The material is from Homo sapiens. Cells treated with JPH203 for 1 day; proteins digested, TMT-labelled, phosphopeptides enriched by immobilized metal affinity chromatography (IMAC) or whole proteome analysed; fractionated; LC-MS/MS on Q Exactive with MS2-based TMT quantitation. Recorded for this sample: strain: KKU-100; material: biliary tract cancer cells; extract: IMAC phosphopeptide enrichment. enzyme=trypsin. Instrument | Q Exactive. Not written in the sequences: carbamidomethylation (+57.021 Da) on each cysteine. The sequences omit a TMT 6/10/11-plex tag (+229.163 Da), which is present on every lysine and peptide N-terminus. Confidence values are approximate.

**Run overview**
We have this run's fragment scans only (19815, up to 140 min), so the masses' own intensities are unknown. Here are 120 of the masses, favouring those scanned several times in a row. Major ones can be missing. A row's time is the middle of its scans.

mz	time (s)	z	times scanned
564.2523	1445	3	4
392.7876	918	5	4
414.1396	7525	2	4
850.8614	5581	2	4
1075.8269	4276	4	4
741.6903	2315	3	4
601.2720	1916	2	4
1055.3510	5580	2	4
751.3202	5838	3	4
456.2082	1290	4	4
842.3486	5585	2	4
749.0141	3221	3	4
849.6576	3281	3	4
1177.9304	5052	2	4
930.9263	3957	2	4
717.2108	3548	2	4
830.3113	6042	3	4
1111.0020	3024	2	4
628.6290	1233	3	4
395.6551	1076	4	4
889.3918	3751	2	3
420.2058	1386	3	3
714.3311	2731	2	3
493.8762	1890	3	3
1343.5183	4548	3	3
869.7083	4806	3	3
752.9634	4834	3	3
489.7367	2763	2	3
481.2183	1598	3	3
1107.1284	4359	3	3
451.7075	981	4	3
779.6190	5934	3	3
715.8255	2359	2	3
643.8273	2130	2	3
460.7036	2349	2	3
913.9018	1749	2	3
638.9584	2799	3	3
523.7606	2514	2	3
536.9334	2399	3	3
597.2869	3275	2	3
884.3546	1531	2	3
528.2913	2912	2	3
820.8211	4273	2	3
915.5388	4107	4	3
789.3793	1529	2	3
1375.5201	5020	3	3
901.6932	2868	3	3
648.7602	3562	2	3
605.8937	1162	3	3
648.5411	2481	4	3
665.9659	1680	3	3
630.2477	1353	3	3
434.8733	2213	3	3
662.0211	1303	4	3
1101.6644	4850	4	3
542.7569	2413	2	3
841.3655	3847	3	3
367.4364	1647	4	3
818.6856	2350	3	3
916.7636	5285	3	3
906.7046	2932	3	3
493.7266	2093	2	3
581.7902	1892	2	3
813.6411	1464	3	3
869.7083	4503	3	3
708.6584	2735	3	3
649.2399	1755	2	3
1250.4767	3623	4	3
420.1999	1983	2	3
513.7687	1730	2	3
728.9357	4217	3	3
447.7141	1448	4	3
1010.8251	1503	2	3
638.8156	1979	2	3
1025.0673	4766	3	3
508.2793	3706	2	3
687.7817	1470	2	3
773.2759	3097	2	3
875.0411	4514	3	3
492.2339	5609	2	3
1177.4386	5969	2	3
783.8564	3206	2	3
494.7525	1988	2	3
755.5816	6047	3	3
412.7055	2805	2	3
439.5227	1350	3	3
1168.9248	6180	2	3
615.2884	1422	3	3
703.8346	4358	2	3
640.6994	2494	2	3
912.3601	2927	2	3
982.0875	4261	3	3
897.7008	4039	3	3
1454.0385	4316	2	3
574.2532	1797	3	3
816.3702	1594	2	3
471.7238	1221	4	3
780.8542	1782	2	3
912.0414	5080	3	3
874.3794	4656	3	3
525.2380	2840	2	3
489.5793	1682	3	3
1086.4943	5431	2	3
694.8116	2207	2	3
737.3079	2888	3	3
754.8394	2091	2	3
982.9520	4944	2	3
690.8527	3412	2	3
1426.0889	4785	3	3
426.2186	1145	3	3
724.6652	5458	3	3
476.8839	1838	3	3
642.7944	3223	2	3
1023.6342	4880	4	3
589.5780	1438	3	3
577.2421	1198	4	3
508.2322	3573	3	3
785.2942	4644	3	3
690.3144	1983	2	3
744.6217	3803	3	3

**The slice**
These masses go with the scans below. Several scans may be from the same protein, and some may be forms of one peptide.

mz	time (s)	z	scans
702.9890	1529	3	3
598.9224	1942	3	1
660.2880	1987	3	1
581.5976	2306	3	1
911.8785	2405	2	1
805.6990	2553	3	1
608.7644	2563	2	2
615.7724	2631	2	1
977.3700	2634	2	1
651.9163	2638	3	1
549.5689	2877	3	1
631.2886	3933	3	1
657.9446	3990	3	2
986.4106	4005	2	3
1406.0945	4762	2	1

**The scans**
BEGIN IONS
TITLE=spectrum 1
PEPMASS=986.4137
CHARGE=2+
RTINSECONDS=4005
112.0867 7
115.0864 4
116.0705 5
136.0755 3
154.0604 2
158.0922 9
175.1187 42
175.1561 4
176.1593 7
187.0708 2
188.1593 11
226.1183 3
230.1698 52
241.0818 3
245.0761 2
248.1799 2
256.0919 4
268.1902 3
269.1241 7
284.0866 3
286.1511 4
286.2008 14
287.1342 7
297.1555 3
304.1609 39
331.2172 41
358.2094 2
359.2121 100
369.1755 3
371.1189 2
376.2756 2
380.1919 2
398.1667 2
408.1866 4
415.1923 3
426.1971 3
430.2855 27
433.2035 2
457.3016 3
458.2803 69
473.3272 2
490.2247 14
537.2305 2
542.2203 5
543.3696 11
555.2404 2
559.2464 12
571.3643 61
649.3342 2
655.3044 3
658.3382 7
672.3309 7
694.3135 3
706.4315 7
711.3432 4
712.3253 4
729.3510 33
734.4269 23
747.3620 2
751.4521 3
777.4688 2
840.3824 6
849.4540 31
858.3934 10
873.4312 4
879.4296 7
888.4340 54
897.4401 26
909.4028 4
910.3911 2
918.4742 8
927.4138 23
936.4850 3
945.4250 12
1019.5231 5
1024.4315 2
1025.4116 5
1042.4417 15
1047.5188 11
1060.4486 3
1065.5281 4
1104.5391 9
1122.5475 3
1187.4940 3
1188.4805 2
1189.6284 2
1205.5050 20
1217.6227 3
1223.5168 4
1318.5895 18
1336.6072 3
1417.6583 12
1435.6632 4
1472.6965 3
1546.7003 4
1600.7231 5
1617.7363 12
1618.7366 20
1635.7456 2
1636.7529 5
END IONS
Sequence: EVLYDS[+79.9663]EGLS[+79.9663]GEER (confidence 0.99)
Marked peaks:
y1	175.1187
y2	304.1609
y3	433.2035
y4	490.2247
b1	359.2121
b2	458.2803
b3	571.3643
b4	734.4269
b5	849.4540
y1-NH3	158.0922
y2-H2O	286.1511
y2-NH3	287.1342
y3-H2O	415.1923
y5-H3PO4	559.2464
y6-H3PO4	672.3309
y7-H3PO4	729.3510
y8-H3PO4	858.3934
b6-H3PO4	918.4742
b7-H3PO4	1047.5188
b8-H3PO4	1104.5391
b9-H3PO4	1217.6227
a1	331.2172
a2	430.2855
a3	543.3696
a4	706.4315
internal-EG	187.0708
immonium R-NH3	112.0867
immonium Y	136.0755
whole tag	230.1698

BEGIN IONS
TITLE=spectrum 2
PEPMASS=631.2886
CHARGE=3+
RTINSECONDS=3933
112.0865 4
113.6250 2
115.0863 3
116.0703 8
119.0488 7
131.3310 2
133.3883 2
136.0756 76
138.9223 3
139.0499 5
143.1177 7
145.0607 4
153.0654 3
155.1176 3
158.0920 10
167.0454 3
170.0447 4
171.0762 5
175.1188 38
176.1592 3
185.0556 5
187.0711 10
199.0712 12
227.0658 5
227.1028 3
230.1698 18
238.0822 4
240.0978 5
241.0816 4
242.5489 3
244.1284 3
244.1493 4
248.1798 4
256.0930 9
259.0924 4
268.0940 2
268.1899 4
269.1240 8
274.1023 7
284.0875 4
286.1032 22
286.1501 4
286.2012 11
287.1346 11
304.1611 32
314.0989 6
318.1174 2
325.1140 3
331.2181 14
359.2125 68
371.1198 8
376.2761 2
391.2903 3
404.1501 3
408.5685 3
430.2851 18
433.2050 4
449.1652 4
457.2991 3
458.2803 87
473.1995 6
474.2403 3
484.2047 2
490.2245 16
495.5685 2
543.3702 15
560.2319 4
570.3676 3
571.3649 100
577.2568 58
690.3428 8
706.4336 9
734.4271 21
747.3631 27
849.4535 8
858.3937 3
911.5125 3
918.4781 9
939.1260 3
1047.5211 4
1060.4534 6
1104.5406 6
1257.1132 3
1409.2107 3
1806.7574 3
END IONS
Compared with scan 1, the neutral mass is about 79.97 Da lighter. Shared peaks include that scan's b2, b3, b4, b5, y1, y2, y3 and y4.
Sequence: EVLYDS[+79.9663]EGLSGEER (confidence 0.99)
Marked peaks:
y1	175.1188
y2	304.1611
y3	433.2050
y4	490.2245
y5	577.2568
y6	690.3428
y7	747.3631
b1	359.2125
b2	458.2803
b3	571.3649
b4	734.4271
b5	849.4535
y1-NH3	158.0920
y2-H2O	286.1501
y2-NH3	287.1346
y4-NH3	473.1995
y5-NH3	560.2319
y8-H2O	858.3937
y10-H3PO4	1060.4534
b6-H3PO4	918.4781
b7-H3PO4	1047.5211
b8-H3PO4	1104.5406
a1	331.2181
a2	430.2851
a3	543.3702
a4	706.4336
internal-SG	145.0607
internal-EG	187.0711
internal-EE-H2O	241.0816
internal-SGE-H2O	256.0930
internal-EE	259.0924
internal-SGE	274.1023
immonium R-NH3	112.0865
immonium Y	136.0756
whole tag	230.1698

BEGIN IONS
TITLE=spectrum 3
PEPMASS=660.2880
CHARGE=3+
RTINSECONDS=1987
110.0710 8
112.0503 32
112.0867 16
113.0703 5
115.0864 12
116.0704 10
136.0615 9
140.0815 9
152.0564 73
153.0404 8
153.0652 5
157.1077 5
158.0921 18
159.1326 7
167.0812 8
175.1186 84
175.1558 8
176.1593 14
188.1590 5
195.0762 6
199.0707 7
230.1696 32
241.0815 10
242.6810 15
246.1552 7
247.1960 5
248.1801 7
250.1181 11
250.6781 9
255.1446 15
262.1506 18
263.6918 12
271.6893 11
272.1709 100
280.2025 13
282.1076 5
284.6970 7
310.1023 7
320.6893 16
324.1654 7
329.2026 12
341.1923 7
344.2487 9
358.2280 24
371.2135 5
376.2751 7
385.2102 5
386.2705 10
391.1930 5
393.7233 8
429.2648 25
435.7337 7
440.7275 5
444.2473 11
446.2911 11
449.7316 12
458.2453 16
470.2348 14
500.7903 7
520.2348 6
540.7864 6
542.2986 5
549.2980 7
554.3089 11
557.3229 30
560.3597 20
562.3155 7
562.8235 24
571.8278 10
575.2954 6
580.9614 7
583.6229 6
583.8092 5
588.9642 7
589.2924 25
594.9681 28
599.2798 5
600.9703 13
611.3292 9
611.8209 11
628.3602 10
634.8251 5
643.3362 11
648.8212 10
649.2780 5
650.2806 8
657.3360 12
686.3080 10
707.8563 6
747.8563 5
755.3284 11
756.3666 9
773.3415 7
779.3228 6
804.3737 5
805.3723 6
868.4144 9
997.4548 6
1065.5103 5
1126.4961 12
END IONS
Sequence: RRDEELS[+79.9663]SEES[+79.9663]PR (confidence 0.98)
Marked peaks:
y1	175.1186
y2	272.1709
b1	386.2705
b2(2+)	271.6893
b3(2+)	329.2026
b4(2+)	393.7233
b5(2+)	458.2453
y1-H2O	157.1077
y1-NH3	158.0921
y2-NH3	255.1446
y3-H3PO4	341.1923
y4-H3PO4	470.2348
y5-H3PO4	599.2798
y6-H3PO4	686.3080
b3-NH3(2+)	320.6893
b4-NH3(2+)	385.2102
b5-NH3(2+)	449.7316
b7-H3PO4(2+)	549.2980
b9-H3PO4(2+)	657.3360
immonium R-NH3	112.0867
whole tag	230.1696

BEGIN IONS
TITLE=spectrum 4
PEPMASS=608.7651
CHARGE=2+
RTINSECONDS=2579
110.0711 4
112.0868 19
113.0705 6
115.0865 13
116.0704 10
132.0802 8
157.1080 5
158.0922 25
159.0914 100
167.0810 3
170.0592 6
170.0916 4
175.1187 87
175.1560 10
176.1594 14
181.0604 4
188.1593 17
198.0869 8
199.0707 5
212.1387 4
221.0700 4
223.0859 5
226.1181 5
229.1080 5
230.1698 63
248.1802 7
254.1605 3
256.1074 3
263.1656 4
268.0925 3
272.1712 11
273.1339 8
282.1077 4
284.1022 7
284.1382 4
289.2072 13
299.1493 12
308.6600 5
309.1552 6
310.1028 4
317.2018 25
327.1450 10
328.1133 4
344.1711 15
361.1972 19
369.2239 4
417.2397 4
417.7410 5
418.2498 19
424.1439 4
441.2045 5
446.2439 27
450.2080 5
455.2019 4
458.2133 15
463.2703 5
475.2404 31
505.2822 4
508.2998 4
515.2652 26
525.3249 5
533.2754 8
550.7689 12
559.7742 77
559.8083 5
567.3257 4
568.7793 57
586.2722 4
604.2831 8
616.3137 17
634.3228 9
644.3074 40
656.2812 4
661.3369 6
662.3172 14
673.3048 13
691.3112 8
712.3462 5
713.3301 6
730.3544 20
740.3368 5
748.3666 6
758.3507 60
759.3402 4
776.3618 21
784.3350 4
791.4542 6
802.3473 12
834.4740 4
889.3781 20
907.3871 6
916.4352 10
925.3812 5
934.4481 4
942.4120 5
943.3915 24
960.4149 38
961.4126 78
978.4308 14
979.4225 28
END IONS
Sequence: SES[+79.9663]ENWR (confidence 0.99)
Marked peaks:
y1	175.1187
y2	361.1972
y3	475.2404
y4	604.2831
b1	317.2018
b2	446.2439
y1-H2O	157.1080
y1-NH3	158.0922
y2-NH3	344.1711
y3-NH3	458.2133
y4-H2O	586.2722
y5-H3PO4	673.3048
y6-H3PO4	802.3473
b3-H3PO4	515.2652
b4-H3PO4	644.3074
b5-H3PO4	758.3507
a1	289.2072
a2	418.2498
prec-H3PO4(2+)	559.7742
immonium R-NH3	112.0868
immonium W	159.0914
whole tag	230.1698

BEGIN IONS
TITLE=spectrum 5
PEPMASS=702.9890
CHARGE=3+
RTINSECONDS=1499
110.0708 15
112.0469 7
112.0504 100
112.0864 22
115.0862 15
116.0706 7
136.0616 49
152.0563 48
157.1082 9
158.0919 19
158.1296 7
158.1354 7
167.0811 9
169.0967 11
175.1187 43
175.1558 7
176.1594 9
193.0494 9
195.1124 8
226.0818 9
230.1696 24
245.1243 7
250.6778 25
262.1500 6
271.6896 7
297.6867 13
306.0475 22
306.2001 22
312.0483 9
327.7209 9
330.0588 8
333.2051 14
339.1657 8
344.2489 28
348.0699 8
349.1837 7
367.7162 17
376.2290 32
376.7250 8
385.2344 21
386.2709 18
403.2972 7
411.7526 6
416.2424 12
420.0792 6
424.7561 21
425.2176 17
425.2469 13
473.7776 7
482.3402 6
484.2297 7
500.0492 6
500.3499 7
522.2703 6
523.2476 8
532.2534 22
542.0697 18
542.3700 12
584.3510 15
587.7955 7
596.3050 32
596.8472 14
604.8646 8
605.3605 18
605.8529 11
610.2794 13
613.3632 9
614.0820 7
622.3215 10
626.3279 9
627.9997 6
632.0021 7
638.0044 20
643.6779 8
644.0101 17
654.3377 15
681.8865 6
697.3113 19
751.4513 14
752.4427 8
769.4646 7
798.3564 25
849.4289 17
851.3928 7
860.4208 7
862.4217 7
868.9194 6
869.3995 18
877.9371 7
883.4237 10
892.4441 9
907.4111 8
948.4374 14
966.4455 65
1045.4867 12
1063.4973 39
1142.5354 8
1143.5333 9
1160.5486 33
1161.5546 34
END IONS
Sequence: RRS[+79.9663]AS[+79.9663]PPPATSSSSSSR (confidence 0.99)
Marked peaks:
y1	175.1187
y2	262.1500
y3	349.1837
y5	523.2476
y6	610.2794
y7	697.3113
y8	798.3564
y9	869.3995
y10	966.4455
y11	1063.4973
y11(2+)	532.2534
y12	1160.5486
b1	386.2709
b2	542.3700
b2(2+)	271.6896
y1-H2O	157.1082
y1-NH3	158.0919
y2-NH3	245.1243
y9-H2O	851.3928
y10-H2O	948.4374
y11-H2O	1045.4867
y12-H2O	1142.5354
y12-NH3	1143.5333
b3-H3PO4(2+)	306.2001
b5-H3PO4	849.4289
b5-H3PO4(2+)	425.2176
b7-H3PO4(2+)	522.2703
immonium R-NH3	112.0864
whole tag	230.1696
y12 M+1	1161.5546

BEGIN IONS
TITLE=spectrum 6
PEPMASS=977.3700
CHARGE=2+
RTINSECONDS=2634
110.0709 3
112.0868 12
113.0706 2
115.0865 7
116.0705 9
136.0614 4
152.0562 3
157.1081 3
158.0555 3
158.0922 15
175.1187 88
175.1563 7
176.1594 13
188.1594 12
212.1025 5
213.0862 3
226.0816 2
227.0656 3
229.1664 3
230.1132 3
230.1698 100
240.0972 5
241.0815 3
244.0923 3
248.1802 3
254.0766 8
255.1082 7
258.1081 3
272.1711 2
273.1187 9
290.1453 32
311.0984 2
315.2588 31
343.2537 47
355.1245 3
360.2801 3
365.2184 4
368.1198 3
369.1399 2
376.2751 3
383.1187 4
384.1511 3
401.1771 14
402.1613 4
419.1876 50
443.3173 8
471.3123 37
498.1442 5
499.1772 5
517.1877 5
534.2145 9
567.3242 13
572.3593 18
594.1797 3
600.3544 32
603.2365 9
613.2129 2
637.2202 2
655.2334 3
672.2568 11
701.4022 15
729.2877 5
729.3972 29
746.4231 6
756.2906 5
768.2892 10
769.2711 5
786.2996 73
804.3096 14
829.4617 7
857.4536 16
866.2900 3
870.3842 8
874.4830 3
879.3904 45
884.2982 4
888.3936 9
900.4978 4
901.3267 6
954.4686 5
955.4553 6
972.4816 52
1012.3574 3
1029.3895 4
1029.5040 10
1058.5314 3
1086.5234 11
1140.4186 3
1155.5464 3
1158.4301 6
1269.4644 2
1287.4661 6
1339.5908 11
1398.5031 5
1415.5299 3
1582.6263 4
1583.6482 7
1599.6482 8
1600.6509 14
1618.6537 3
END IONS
Sequence: LQEEQDGGS[+79.9663]S[+79.9663]DEDR (confidence 0.99)
Marked peaks:
y1	175.1187
y2	290.1453
y3	419.1876
y4	534.2145
b1	343.2537
b2	471.3123
b3	600.3544
b4	729.3972
b5	857.4536
b6	972.4816
b7	1029.5040
b8	1086.5234
y1-H2O	157.1081
y1-NH3	158.0922
y2-NH3	273.1187
y3-H2O	401.1771
y3-NH3	402.1613
y4-NH3	517.1877
y5-H3PO4	603.2365
b6-H2O	954.4686
b6-NH3	955.4553
b9-H3PO4	1155.5464
a1	315.2588
a2	443.3173
a3	572.3593
a4	701.4022
a5	829.4617
a8	1058.5314
internal-QE-CO	230.1132
internal-QE-H2O	240.0972
internal-QD	244.0923
internal-QE	258.1081
immonium R-NH3	112.0868
whole tag	230.1698

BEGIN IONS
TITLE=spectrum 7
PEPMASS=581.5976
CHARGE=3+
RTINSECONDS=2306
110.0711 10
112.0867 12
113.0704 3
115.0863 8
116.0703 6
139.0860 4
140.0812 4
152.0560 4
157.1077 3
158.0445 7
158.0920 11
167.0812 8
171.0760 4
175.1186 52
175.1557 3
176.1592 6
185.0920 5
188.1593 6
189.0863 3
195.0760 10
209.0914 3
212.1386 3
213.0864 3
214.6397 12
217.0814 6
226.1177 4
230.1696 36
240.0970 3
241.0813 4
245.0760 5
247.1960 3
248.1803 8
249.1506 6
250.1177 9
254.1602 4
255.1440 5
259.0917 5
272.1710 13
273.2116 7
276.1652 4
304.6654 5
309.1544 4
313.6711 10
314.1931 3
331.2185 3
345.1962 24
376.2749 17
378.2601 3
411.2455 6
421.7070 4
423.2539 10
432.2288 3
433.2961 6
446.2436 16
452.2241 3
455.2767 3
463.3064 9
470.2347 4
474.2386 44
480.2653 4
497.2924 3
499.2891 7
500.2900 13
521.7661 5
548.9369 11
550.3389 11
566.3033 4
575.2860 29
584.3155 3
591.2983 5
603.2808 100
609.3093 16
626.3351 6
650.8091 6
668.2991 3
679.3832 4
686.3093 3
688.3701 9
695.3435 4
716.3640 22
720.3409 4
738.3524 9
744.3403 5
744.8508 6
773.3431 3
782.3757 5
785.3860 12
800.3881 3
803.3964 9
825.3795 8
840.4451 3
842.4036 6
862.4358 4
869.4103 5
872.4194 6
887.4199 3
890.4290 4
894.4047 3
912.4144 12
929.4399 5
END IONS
Sequence: DEELSSEES[+79.9663]PRR (confidence 0.99)
Marked peaks:
y1	175.1186
y2	331.2185
y3(2+)	214.6397
b1	345.1962
b2	474.2386
b3	603.2808
b4	716.3640
b5	803.3964
b6	890.4290
y1-H2O	157.1077
y1-NH3	158.0920
y2-NH3	314.1931
y3-NH3	411.2455
y4-H3PO4	497.2924
y4-H3PO4(2+)	249.1506
y5-H3PO4	626.3351
y5-H3PO4(2+)	313.6711
y7-H3PO4	842.4036
y7-H3PO4(2+)	421.7070
y8-H3PO4	929.4399
y9-H3PO4(2+)	521.7661
y11-H3PO4(2+)	650.8091
b5-H2O	785.3860
b6-H2O	872.4194
a2	446.2436
a3	575.2860
a4	688.3701
a6	862.4358
prec-H3PO4(3+)	548.9369
internal-SE-CO	189.0863
internal-SE	217.0814
internal-EE-H2O	241.0813
internal-PR	254.1602
internal-EE	259.0917
immonium R-NH3	112.0867
whole tag	230.1696

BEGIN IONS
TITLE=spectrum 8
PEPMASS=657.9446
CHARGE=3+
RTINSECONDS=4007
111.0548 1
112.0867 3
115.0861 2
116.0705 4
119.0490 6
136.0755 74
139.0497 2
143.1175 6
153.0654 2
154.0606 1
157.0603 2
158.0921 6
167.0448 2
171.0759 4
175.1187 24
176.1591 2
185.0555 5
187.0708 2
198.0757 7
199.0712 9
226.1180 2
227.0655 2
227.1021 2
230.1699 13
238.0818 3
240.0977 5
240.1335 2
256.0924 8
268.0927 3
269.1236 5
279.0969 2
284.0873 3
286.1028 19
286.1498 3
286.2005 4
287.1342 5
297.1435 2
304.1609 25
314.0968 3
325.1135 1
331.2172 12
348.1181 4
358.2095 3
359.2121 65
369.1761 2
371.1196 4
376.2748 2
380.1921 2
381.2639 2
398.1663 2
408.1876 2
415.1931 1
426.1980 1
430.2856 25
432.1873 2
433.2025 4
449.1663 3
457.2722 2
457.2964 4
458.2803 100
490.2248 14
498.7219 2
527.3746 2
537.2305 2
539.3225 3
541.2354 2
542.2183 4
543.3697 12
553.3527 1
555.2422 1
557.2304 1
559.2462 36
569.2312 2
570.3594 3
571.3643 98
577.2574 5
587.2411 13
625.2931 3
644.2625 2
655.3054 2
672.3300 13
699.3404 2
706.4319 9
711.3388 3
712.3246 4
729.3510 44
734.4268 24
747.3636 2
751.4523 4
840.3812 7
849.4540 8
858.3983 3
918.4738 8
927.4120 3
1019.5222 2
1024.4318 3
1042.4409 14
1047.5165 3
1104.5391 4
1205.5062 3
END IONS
The same neutral mass as scan 1, in a different charge state and at about the same time. The peaks in common include scan 1's b2, b3, b4, b5, y1, y2, y3 and y4.
Sequence: EVLYDS[+79.9663]EGLS[+79.9663]GEER (confidence 0.99)
Marked peaks:
y1	175.1187
y2	304.1609
y3	433.2025
y4	490.2248
b1	359.2121
b2	458.2803
b3	571.3643
b4	734.4268
b5	849.4540
y1-NH3	158.0921
y2-H2O	286.1498
y2-NH3	287.1342
y3-H2O	415.1931
y5-H3PO4	559.2462
y6-H3PO4	672.3300
y7-H3PO4	729.3510
y8-H3PO4	858.3983
b3-H2O	553.3527
b6-H3PO4	918.4738
b7-H3PO4	1047.5165
b8-H3PO4	1104.5391
a1	331.2172
a2	430.2856
a3	543.3697
a4	706.4319
internal-EG	187.0708
internal-YD	279.0969
immonium R-NH3	112.0867
immonium Y	136.0755
whole tag	230.1699

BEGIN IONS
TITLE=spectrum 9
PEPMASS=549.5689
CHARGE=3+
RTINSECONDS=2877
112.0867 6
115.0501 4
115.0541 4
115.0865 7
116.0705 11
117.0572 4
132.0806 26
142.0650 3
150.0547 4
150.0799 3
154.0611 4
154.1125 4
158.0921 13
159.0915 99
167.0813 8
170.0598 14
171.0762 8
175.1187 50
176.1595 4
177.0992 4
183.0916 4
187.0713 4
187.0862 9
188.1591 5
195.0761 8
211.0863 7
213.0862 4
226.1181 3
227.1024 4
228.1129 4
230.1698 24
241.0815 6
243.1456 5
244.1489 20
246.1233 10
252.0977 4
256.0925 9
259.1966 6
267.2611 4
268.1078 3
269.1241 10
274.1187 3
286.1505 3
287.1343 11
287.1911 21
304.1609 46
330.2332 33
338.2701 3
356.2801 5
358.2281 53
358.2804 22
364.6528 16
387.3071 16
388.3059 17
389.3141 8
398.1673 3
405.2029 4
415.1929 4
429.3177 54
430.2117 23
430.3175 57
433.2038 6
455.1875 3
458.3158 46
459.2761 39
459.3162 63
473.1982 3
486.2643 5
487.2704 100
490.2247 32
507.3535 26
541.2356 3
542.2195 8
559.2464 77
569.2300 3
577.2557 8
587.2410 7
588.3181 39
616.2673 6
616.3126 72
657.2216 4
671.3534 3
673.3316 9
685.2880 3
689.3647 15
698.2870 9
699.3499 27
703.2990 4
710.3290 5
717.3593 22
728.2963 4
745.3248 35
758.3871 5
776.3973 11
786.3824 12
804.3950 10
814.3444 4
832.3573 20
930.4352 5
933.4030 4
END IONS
Sequence: GAEETSWS[+79.9663]GEER (confidence 0.99)
Marked peaks:
y1	175.1187
y2	304.1609
y3	433.2038
y4	490.2247
y5	657.2216
b1	287.1911
b2	358.2281
b3	487.2704
b4	616.3126
b5	717.3593
b6	804.3950
y1-NH3	158.0921
y2-H2O	286.1505
y2-NH3	287.1343
y3-H2O	415.1929
y4-NH3	473.1982
y5-H3PO4	559.2464
y6-H3PO4	745.3248
y7-H3PO4	832.3573
y8-H3PO4	933.4030
b5-H2O	699.3499
b6-H2O	786.3824
a1	259.1966
a2	330.2332
a3	459.2761
a4	588.3181
a5	689.3647
a6	776.3973
internal-GE	187.0713
internal-SW-CO	246.1233
internal-SW	274.1187
immonium R-NH3	112.0867
immonium W	159.0915
whole tag	230.1698

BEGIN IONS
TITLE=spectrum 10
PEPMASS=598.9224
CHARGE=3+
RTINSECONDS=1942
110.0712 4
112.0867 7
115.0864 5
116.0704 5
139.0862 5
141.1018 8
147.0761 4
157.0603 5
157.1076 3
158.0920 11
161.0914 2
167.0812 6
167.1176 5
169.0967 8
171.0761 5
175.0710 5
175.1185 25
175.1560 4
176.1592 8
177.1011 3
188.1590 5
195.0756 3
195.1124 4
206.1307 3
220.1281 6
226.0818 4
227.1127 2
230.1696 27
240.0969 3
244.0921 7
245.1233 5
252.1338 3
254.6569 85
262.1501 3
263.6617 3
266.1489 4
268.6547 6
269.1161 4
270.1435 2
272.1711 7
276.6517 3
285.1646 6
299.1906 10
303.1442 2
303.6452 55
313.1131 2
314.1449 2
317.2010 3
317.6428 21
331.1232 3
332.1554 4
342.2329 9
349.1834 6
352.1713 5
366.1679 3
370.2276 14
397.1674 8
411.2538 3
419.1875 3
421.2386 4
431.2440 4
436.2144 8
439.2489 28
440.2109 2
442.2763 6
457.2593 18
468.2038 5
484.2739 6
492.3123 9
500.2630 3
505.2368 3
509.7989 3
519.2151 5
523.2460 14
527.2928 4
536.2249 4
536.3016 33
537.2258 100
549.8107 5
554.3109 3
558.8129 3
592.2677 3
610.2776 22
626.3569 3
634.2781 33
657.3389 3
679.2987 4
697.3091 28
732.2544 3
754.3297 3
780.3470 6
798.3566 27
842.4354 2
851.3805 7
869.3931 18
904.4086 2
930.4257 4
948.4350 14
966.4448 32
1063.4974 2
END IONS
Compared with scan 5, the neutral mass is about 312.20 Da lighter. Shared peaks include that scan's y3, y5, y6, y7, y8, y9, y10 and y11.
Sequence: S[+79.9663]AS[+79.9663]PPPATSSSSSSR (confidence 0.99)
Marked peaks:
y1	175.1185
y2	262.1501
y3	349.1834
y4	436.2144
y5	523.2460
y6	610.2776
y7	697.3091
y8	798.3566
y9	869.3931
y10	966.4448
y11	1063.4974
b1	397.1674
b2	468.2038
b4	732.2544
y1-H2O	157.1076
y1-NH3	158.0920
y2-NH3	245.1233
y3-NH3	332.1554
y4-NH3	419.1875
y5-H2O	505.2368
y6-H2O	592.2677
y7-H2O	679.2987
y8-H2O	780.3470
y9-H2O	851.3805
y10-H2O	948.4350
b2-H3PO4	370.2276
b3-H3PO4	537.2258
b4-H3PO4	634.2781
a2	440.2109
internal-PA-CO	141.1018
internal-SS-CO	147.0761
internal-SS-H2O	157.0603
internal-PP-CO	167.1176
internal-PA	169.0967
internal-SS	175.0710
internal-PP	195.1124
internal-PAT-H2O	252.1338
internal-PPA	266.1489
internal-PAT	270.1435
immonium R-NH3	112.0867
whole tag	230.1696

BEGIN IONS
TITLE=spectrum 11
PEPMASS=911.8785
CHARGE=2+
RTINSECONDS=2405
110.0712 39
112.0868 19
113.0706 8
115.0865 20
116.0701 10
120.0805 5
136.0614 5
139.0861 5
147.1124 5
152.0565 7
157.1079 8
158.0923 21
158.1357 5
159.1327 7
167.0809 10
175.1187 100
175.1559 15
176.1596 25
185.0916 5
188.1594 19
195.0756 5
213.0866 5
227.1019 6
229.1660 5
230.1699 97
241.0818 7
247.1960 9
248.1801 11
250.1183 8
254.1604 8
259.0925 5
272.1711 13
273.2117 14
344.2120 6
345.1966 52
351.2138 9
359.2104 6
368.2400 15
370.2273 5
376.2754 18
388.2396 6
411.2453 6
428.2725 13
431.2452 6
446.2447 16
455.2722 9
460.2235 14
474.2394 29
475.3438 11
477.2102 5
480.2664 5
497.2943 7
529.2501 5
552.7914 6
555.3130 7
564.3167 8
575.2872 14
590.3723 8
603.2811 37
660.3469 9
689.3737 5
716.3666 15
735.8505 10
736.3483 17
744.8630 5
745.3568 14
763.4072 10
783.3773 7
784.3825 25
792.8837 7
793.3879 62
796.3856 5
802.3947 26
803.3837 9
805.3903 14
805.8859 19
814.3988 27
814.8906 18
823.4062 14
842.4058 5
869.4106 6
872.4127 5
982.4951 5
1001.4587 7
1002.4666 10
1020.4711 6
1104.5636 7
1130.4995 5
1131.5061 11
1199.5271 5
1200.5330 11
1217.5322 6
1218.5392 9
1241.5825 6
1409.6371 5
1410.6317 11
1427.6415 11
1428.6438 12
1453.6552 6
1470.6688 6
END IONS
Compared with scan 7, the neutral mass is about 79.97 Da heavier. The peaks in common include scan 7's b1, b2, b3, b4 and y1.
Sequence: DEELS[+79.9663]SEES[+79.9663]PRR (confidence 0.50); DEELSS[+79.9663]EES[+79.9663]PRR (confidence 0.50)
Marked peaks (best match):
y1	175.1187
y3	428.2725
b1	345.1966
b2	474.2394
b3	603.2811
b4	716.3666
y1-H2O	157.1079
y1-NH3	158.0923
y3-NH3	411.2453
y4-H3PO4	497.2943
y7-H3PO4	842.4058
b6-H3PO4	872.4127
b7-H3PO4	1001.4587
b8-H3PO4	1130.4995
a2	446.2447
a3	575.2872
immonium R-NH3	112.0868
whole tag	230.1699

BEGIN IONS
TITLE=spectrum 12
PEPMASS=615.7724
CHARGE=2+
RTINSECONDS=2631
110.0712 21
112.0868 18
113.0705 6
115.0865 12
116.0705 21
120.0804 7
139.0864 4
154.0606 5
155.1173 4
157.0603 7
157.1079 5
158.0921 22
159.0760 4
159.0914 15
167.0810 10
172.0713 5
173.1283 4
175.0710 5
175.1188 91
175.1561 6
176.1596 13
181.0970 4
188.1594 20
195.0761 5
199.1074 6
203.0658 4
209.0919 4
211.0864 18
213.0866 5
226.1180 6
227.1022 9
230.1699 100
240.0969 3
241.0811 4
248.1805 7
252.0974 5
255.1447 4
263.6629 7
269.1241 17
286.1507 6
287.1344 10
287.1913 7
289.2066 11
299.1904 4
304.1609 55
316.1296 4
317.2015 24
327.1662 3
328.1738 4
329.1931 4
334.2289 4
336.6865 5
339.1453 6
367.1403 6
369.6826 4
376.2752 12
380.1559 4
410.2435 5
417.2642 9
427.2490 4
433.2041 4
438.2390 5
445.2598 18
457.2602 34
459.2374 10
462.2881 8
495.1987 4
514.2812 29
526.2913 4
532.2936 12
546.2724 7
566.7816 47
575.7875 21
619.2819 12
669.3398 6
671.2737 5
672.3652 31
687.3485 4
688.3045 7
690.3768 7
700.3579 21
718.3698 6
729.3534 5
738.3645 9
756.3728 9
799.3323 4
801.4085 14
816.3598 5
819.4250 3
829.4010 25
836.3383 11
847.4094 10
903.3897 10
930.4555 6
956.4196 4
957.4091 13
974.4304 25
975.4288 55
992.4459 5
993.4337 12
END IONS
Sequence: SQS[+79.9663]WEER (confidence 0.99)
Marked peaks:
y1	175.1188
y2	304.1609
y3	433.2041
y4	619.2819
b1	317.2015
b2	445.2598
y1-H2O	157.1079
y1-NH3	158.0921
y2-H2O	286.1507
y2-NH3	287.1344
y5-H3PO4	688.3045
y6-H3PO4	816.3598
b2-H2O	427.2490
b3-H3PO4	514.2812
b4-H3PO4	700.3579
b5-H3PO4	829.4010
a1	289.2066
a2	417.2642
prec-H3PO4(2+)	566.7816
immonium R-NH3	112.0868
immonium W	159.0914
whole tag	230.1699

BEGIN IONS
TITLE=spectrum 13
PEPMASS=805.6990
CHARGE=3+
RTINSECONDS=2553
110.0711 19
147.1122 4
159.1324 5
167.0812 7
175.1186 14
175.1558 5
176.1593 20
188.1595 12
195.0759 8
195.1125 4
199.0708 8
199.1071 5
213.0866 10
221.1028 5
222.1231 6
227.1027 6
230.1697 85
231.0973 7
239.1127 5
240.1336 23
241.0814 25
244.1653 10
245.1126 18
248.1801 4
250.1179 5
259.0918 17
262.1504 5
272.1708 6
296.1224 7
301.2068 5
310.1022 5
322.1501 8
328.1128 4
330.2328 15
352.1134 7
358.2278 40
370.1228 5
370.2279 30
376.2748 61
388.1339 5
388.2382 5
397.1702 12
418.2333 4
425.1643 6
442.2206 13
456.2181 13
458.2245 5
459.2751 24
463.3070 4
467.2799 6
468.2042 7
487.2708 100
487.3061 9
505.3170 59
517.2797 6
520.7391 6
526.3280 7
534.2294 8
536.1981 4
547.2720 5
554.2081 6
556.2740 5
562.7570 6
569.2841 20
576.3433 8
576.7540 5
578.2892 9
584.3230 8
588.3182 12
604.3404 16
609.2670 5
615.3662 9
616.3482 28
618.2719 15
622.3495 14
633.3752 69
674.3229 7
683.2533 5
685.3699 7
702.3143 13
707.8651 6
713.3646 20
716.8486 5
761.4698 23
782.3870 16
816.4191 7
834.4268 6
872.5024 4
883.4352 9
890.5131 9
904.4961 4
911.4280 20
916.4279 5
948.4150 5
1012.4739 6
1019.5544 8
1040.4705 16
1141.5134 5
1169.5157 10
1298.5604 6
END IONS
Sequence: no peptide assigned

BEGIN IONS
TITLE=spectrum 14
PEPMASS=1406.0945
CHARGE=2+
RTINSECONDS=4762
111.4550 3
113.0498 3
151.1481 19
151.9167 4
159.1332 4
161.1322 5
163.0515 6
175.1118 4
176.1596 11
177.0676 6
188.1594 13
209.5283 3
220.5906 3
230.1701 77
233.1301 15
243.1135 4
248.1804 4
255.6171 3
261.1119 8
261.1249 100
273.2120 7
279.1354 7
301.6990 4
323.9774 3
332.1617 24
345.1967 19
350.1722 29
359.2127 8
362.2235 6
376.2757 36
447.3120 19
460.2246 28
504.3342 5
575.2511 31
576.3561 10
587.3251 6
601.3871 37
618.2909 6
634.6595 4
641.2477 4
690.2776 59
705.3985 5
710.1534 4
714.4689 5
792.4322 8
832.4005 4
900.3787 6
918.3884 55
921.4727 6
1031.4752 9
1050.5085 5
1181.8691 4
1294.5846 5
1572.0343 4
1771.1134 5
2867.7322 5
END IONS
Sequence: DDDDIDLFGS[+79.9663]DDEEESEEAK (confidence 0.90)
Marked peaks:
y1	376.2757
y2	447.3120
y3	576.3561
y4	705.3985
y5	792.4322
y6	921.4727
y7	1050.5085
y9	1294.5846
b1	345.1967
b2	460.2246
b3	575.2511
b4	690.2776
b6	918.3884
b7	1031.4752
b6-H2O	900.3787
whole tag	230.1701

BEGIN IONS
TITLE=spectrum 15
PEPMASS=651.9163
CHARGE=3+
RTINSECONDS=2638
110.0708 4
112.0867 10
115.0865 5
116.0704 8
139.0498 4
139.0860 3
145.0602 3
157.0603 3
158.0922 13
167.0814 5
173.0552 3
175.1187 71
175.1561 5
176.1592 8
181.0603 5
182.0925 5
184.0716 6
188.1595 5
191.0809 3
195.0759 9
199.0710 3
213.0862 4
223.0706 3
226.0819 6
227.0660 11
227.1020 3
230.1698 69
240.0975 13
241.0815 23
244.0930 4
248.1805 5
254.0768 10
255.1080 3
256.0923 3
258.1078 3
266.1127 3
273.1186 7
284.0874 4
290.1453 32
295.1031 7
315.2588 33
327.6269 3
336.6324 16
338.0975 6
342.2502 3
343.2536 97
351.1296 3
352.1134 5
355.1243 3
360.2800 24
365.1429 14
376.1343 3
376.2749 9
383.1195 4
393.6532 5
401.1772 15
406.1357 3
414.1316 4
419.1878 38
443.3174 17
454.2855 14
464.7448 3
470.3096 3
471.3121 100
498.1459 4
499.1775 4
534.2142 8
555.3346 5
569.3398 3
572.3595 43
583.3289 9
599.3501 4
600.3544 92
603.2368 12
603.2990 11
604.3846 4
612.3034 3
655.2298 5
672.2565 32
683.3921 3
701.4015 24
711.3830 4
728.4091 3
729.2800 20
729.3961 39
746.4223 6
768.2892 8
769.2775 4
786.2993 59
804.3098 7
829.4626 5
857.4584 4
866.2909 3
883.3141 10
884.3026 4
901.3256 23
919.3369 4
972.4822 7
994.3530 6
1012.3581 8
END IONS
The same neutral mass as scan 6, at another charge and at about the same time. Shared peaks include scan 6's b3, b4, b5, b6, y1, y2, y3 and y4.
Sequence: LQEEQDGGS[+79.9663]S[+79.9663]DEDR (confidence 0.99)
Marked peaks:
y1	175.1187
y2	290.1453
y3	419.1878
y4	534.2142
b1	343.2536
b2	471.3121
b3	600.3544
b4	729.3961
b5	857.4584
b6	972.4822
y1-NH3	158.0922
y2-NH3	273.1186
y3-H2O	401.1772
y5-H3PO4	603.2368
y7-H3PO4(2+)	414.1316
b2-NH3	454.2855
b3-NH3	583.3289
b4-H2O	711.3830
a1	315.2588
a2	443.3174
a3	572.3595
a4	701.4015
a5	829.4626
internal-DG-CO	145.0602
internal-DG	173.0552
internal-QE-H2O	240.0975
internal-QD	244.0930
internal-QE	258.1078
immonium R-NH3	112.0867
whole tag	230.1698

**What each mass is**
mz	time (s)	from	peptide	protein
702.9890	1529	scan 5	RRS[+79.9663]AS[+79.9663]PPPATSSSSSSR	SCAF1
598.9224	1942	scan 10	S[+79.9663]AS[+79.9663]PPPATSSSSSSR	SCAF1
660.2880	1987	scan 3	RRDEELS[+79.9663]SEES[+79.9663]PR	INO80
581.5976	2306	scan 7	DEELSSEES[+79.9663]PRR	INO80
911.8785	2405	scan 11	DEELS[+79.9663]SEES[+79.9663]PRR (site uncertain)	INO80
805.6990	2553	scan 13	unlabelled	-
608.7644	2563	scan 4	SES[+79.9663]ENWR	GIGYF2
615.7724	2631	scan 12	SQS[+79.9663]WEER	GIGYF2
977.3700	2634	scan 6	LQEEQDGGS[+79.9663]S[+79.9663]DEDR	DHX34
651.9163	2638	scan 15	LQEEQDGGS[+79.9663]S[+79.9663]DEDR	DHX34
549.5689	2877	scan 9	GAEETSWS[+79.9663]GEER	SCAF1
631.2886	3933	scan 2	EVLYDS[+79.9663]EGLSGEER	SCAF1
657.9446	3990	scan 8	EVLYDS[+79.9663]EGLS[+79.9663]GEER	SCAF1
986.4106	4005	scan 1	EVLYDS[+79.9663]EGLS[+79.9663]GEER	SCAF1
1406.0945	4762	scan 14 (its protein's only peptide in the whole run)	DDDDIDLFGS[+79.9663]DDEEESEEAK	EEF1B2 (rests on one peptide)

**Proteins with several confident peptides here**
- Scans 1, 2, 5, 8, 9 and 10: 4 peptides of Splicing factor, arginine/serine-rich 19 (SCAF1, Q9H7N4). These scans cover residues 610-626, 729-742 and 958-969 of its 1312 residues.
- Scans 3, 7 and 11: 2 peptides of Chromatin-remodeling ATPase INO80 (INO80, Q9ULG1). These scans cover residues 230-243 of its 1556 residues.
- Scans 4 and 12: 2 peptides of GRB10-interacting GYF protein 2 (GIGYF2, Q6Y7W6). These scans cover residues 158-164 and 199-205 of its 1299 residues.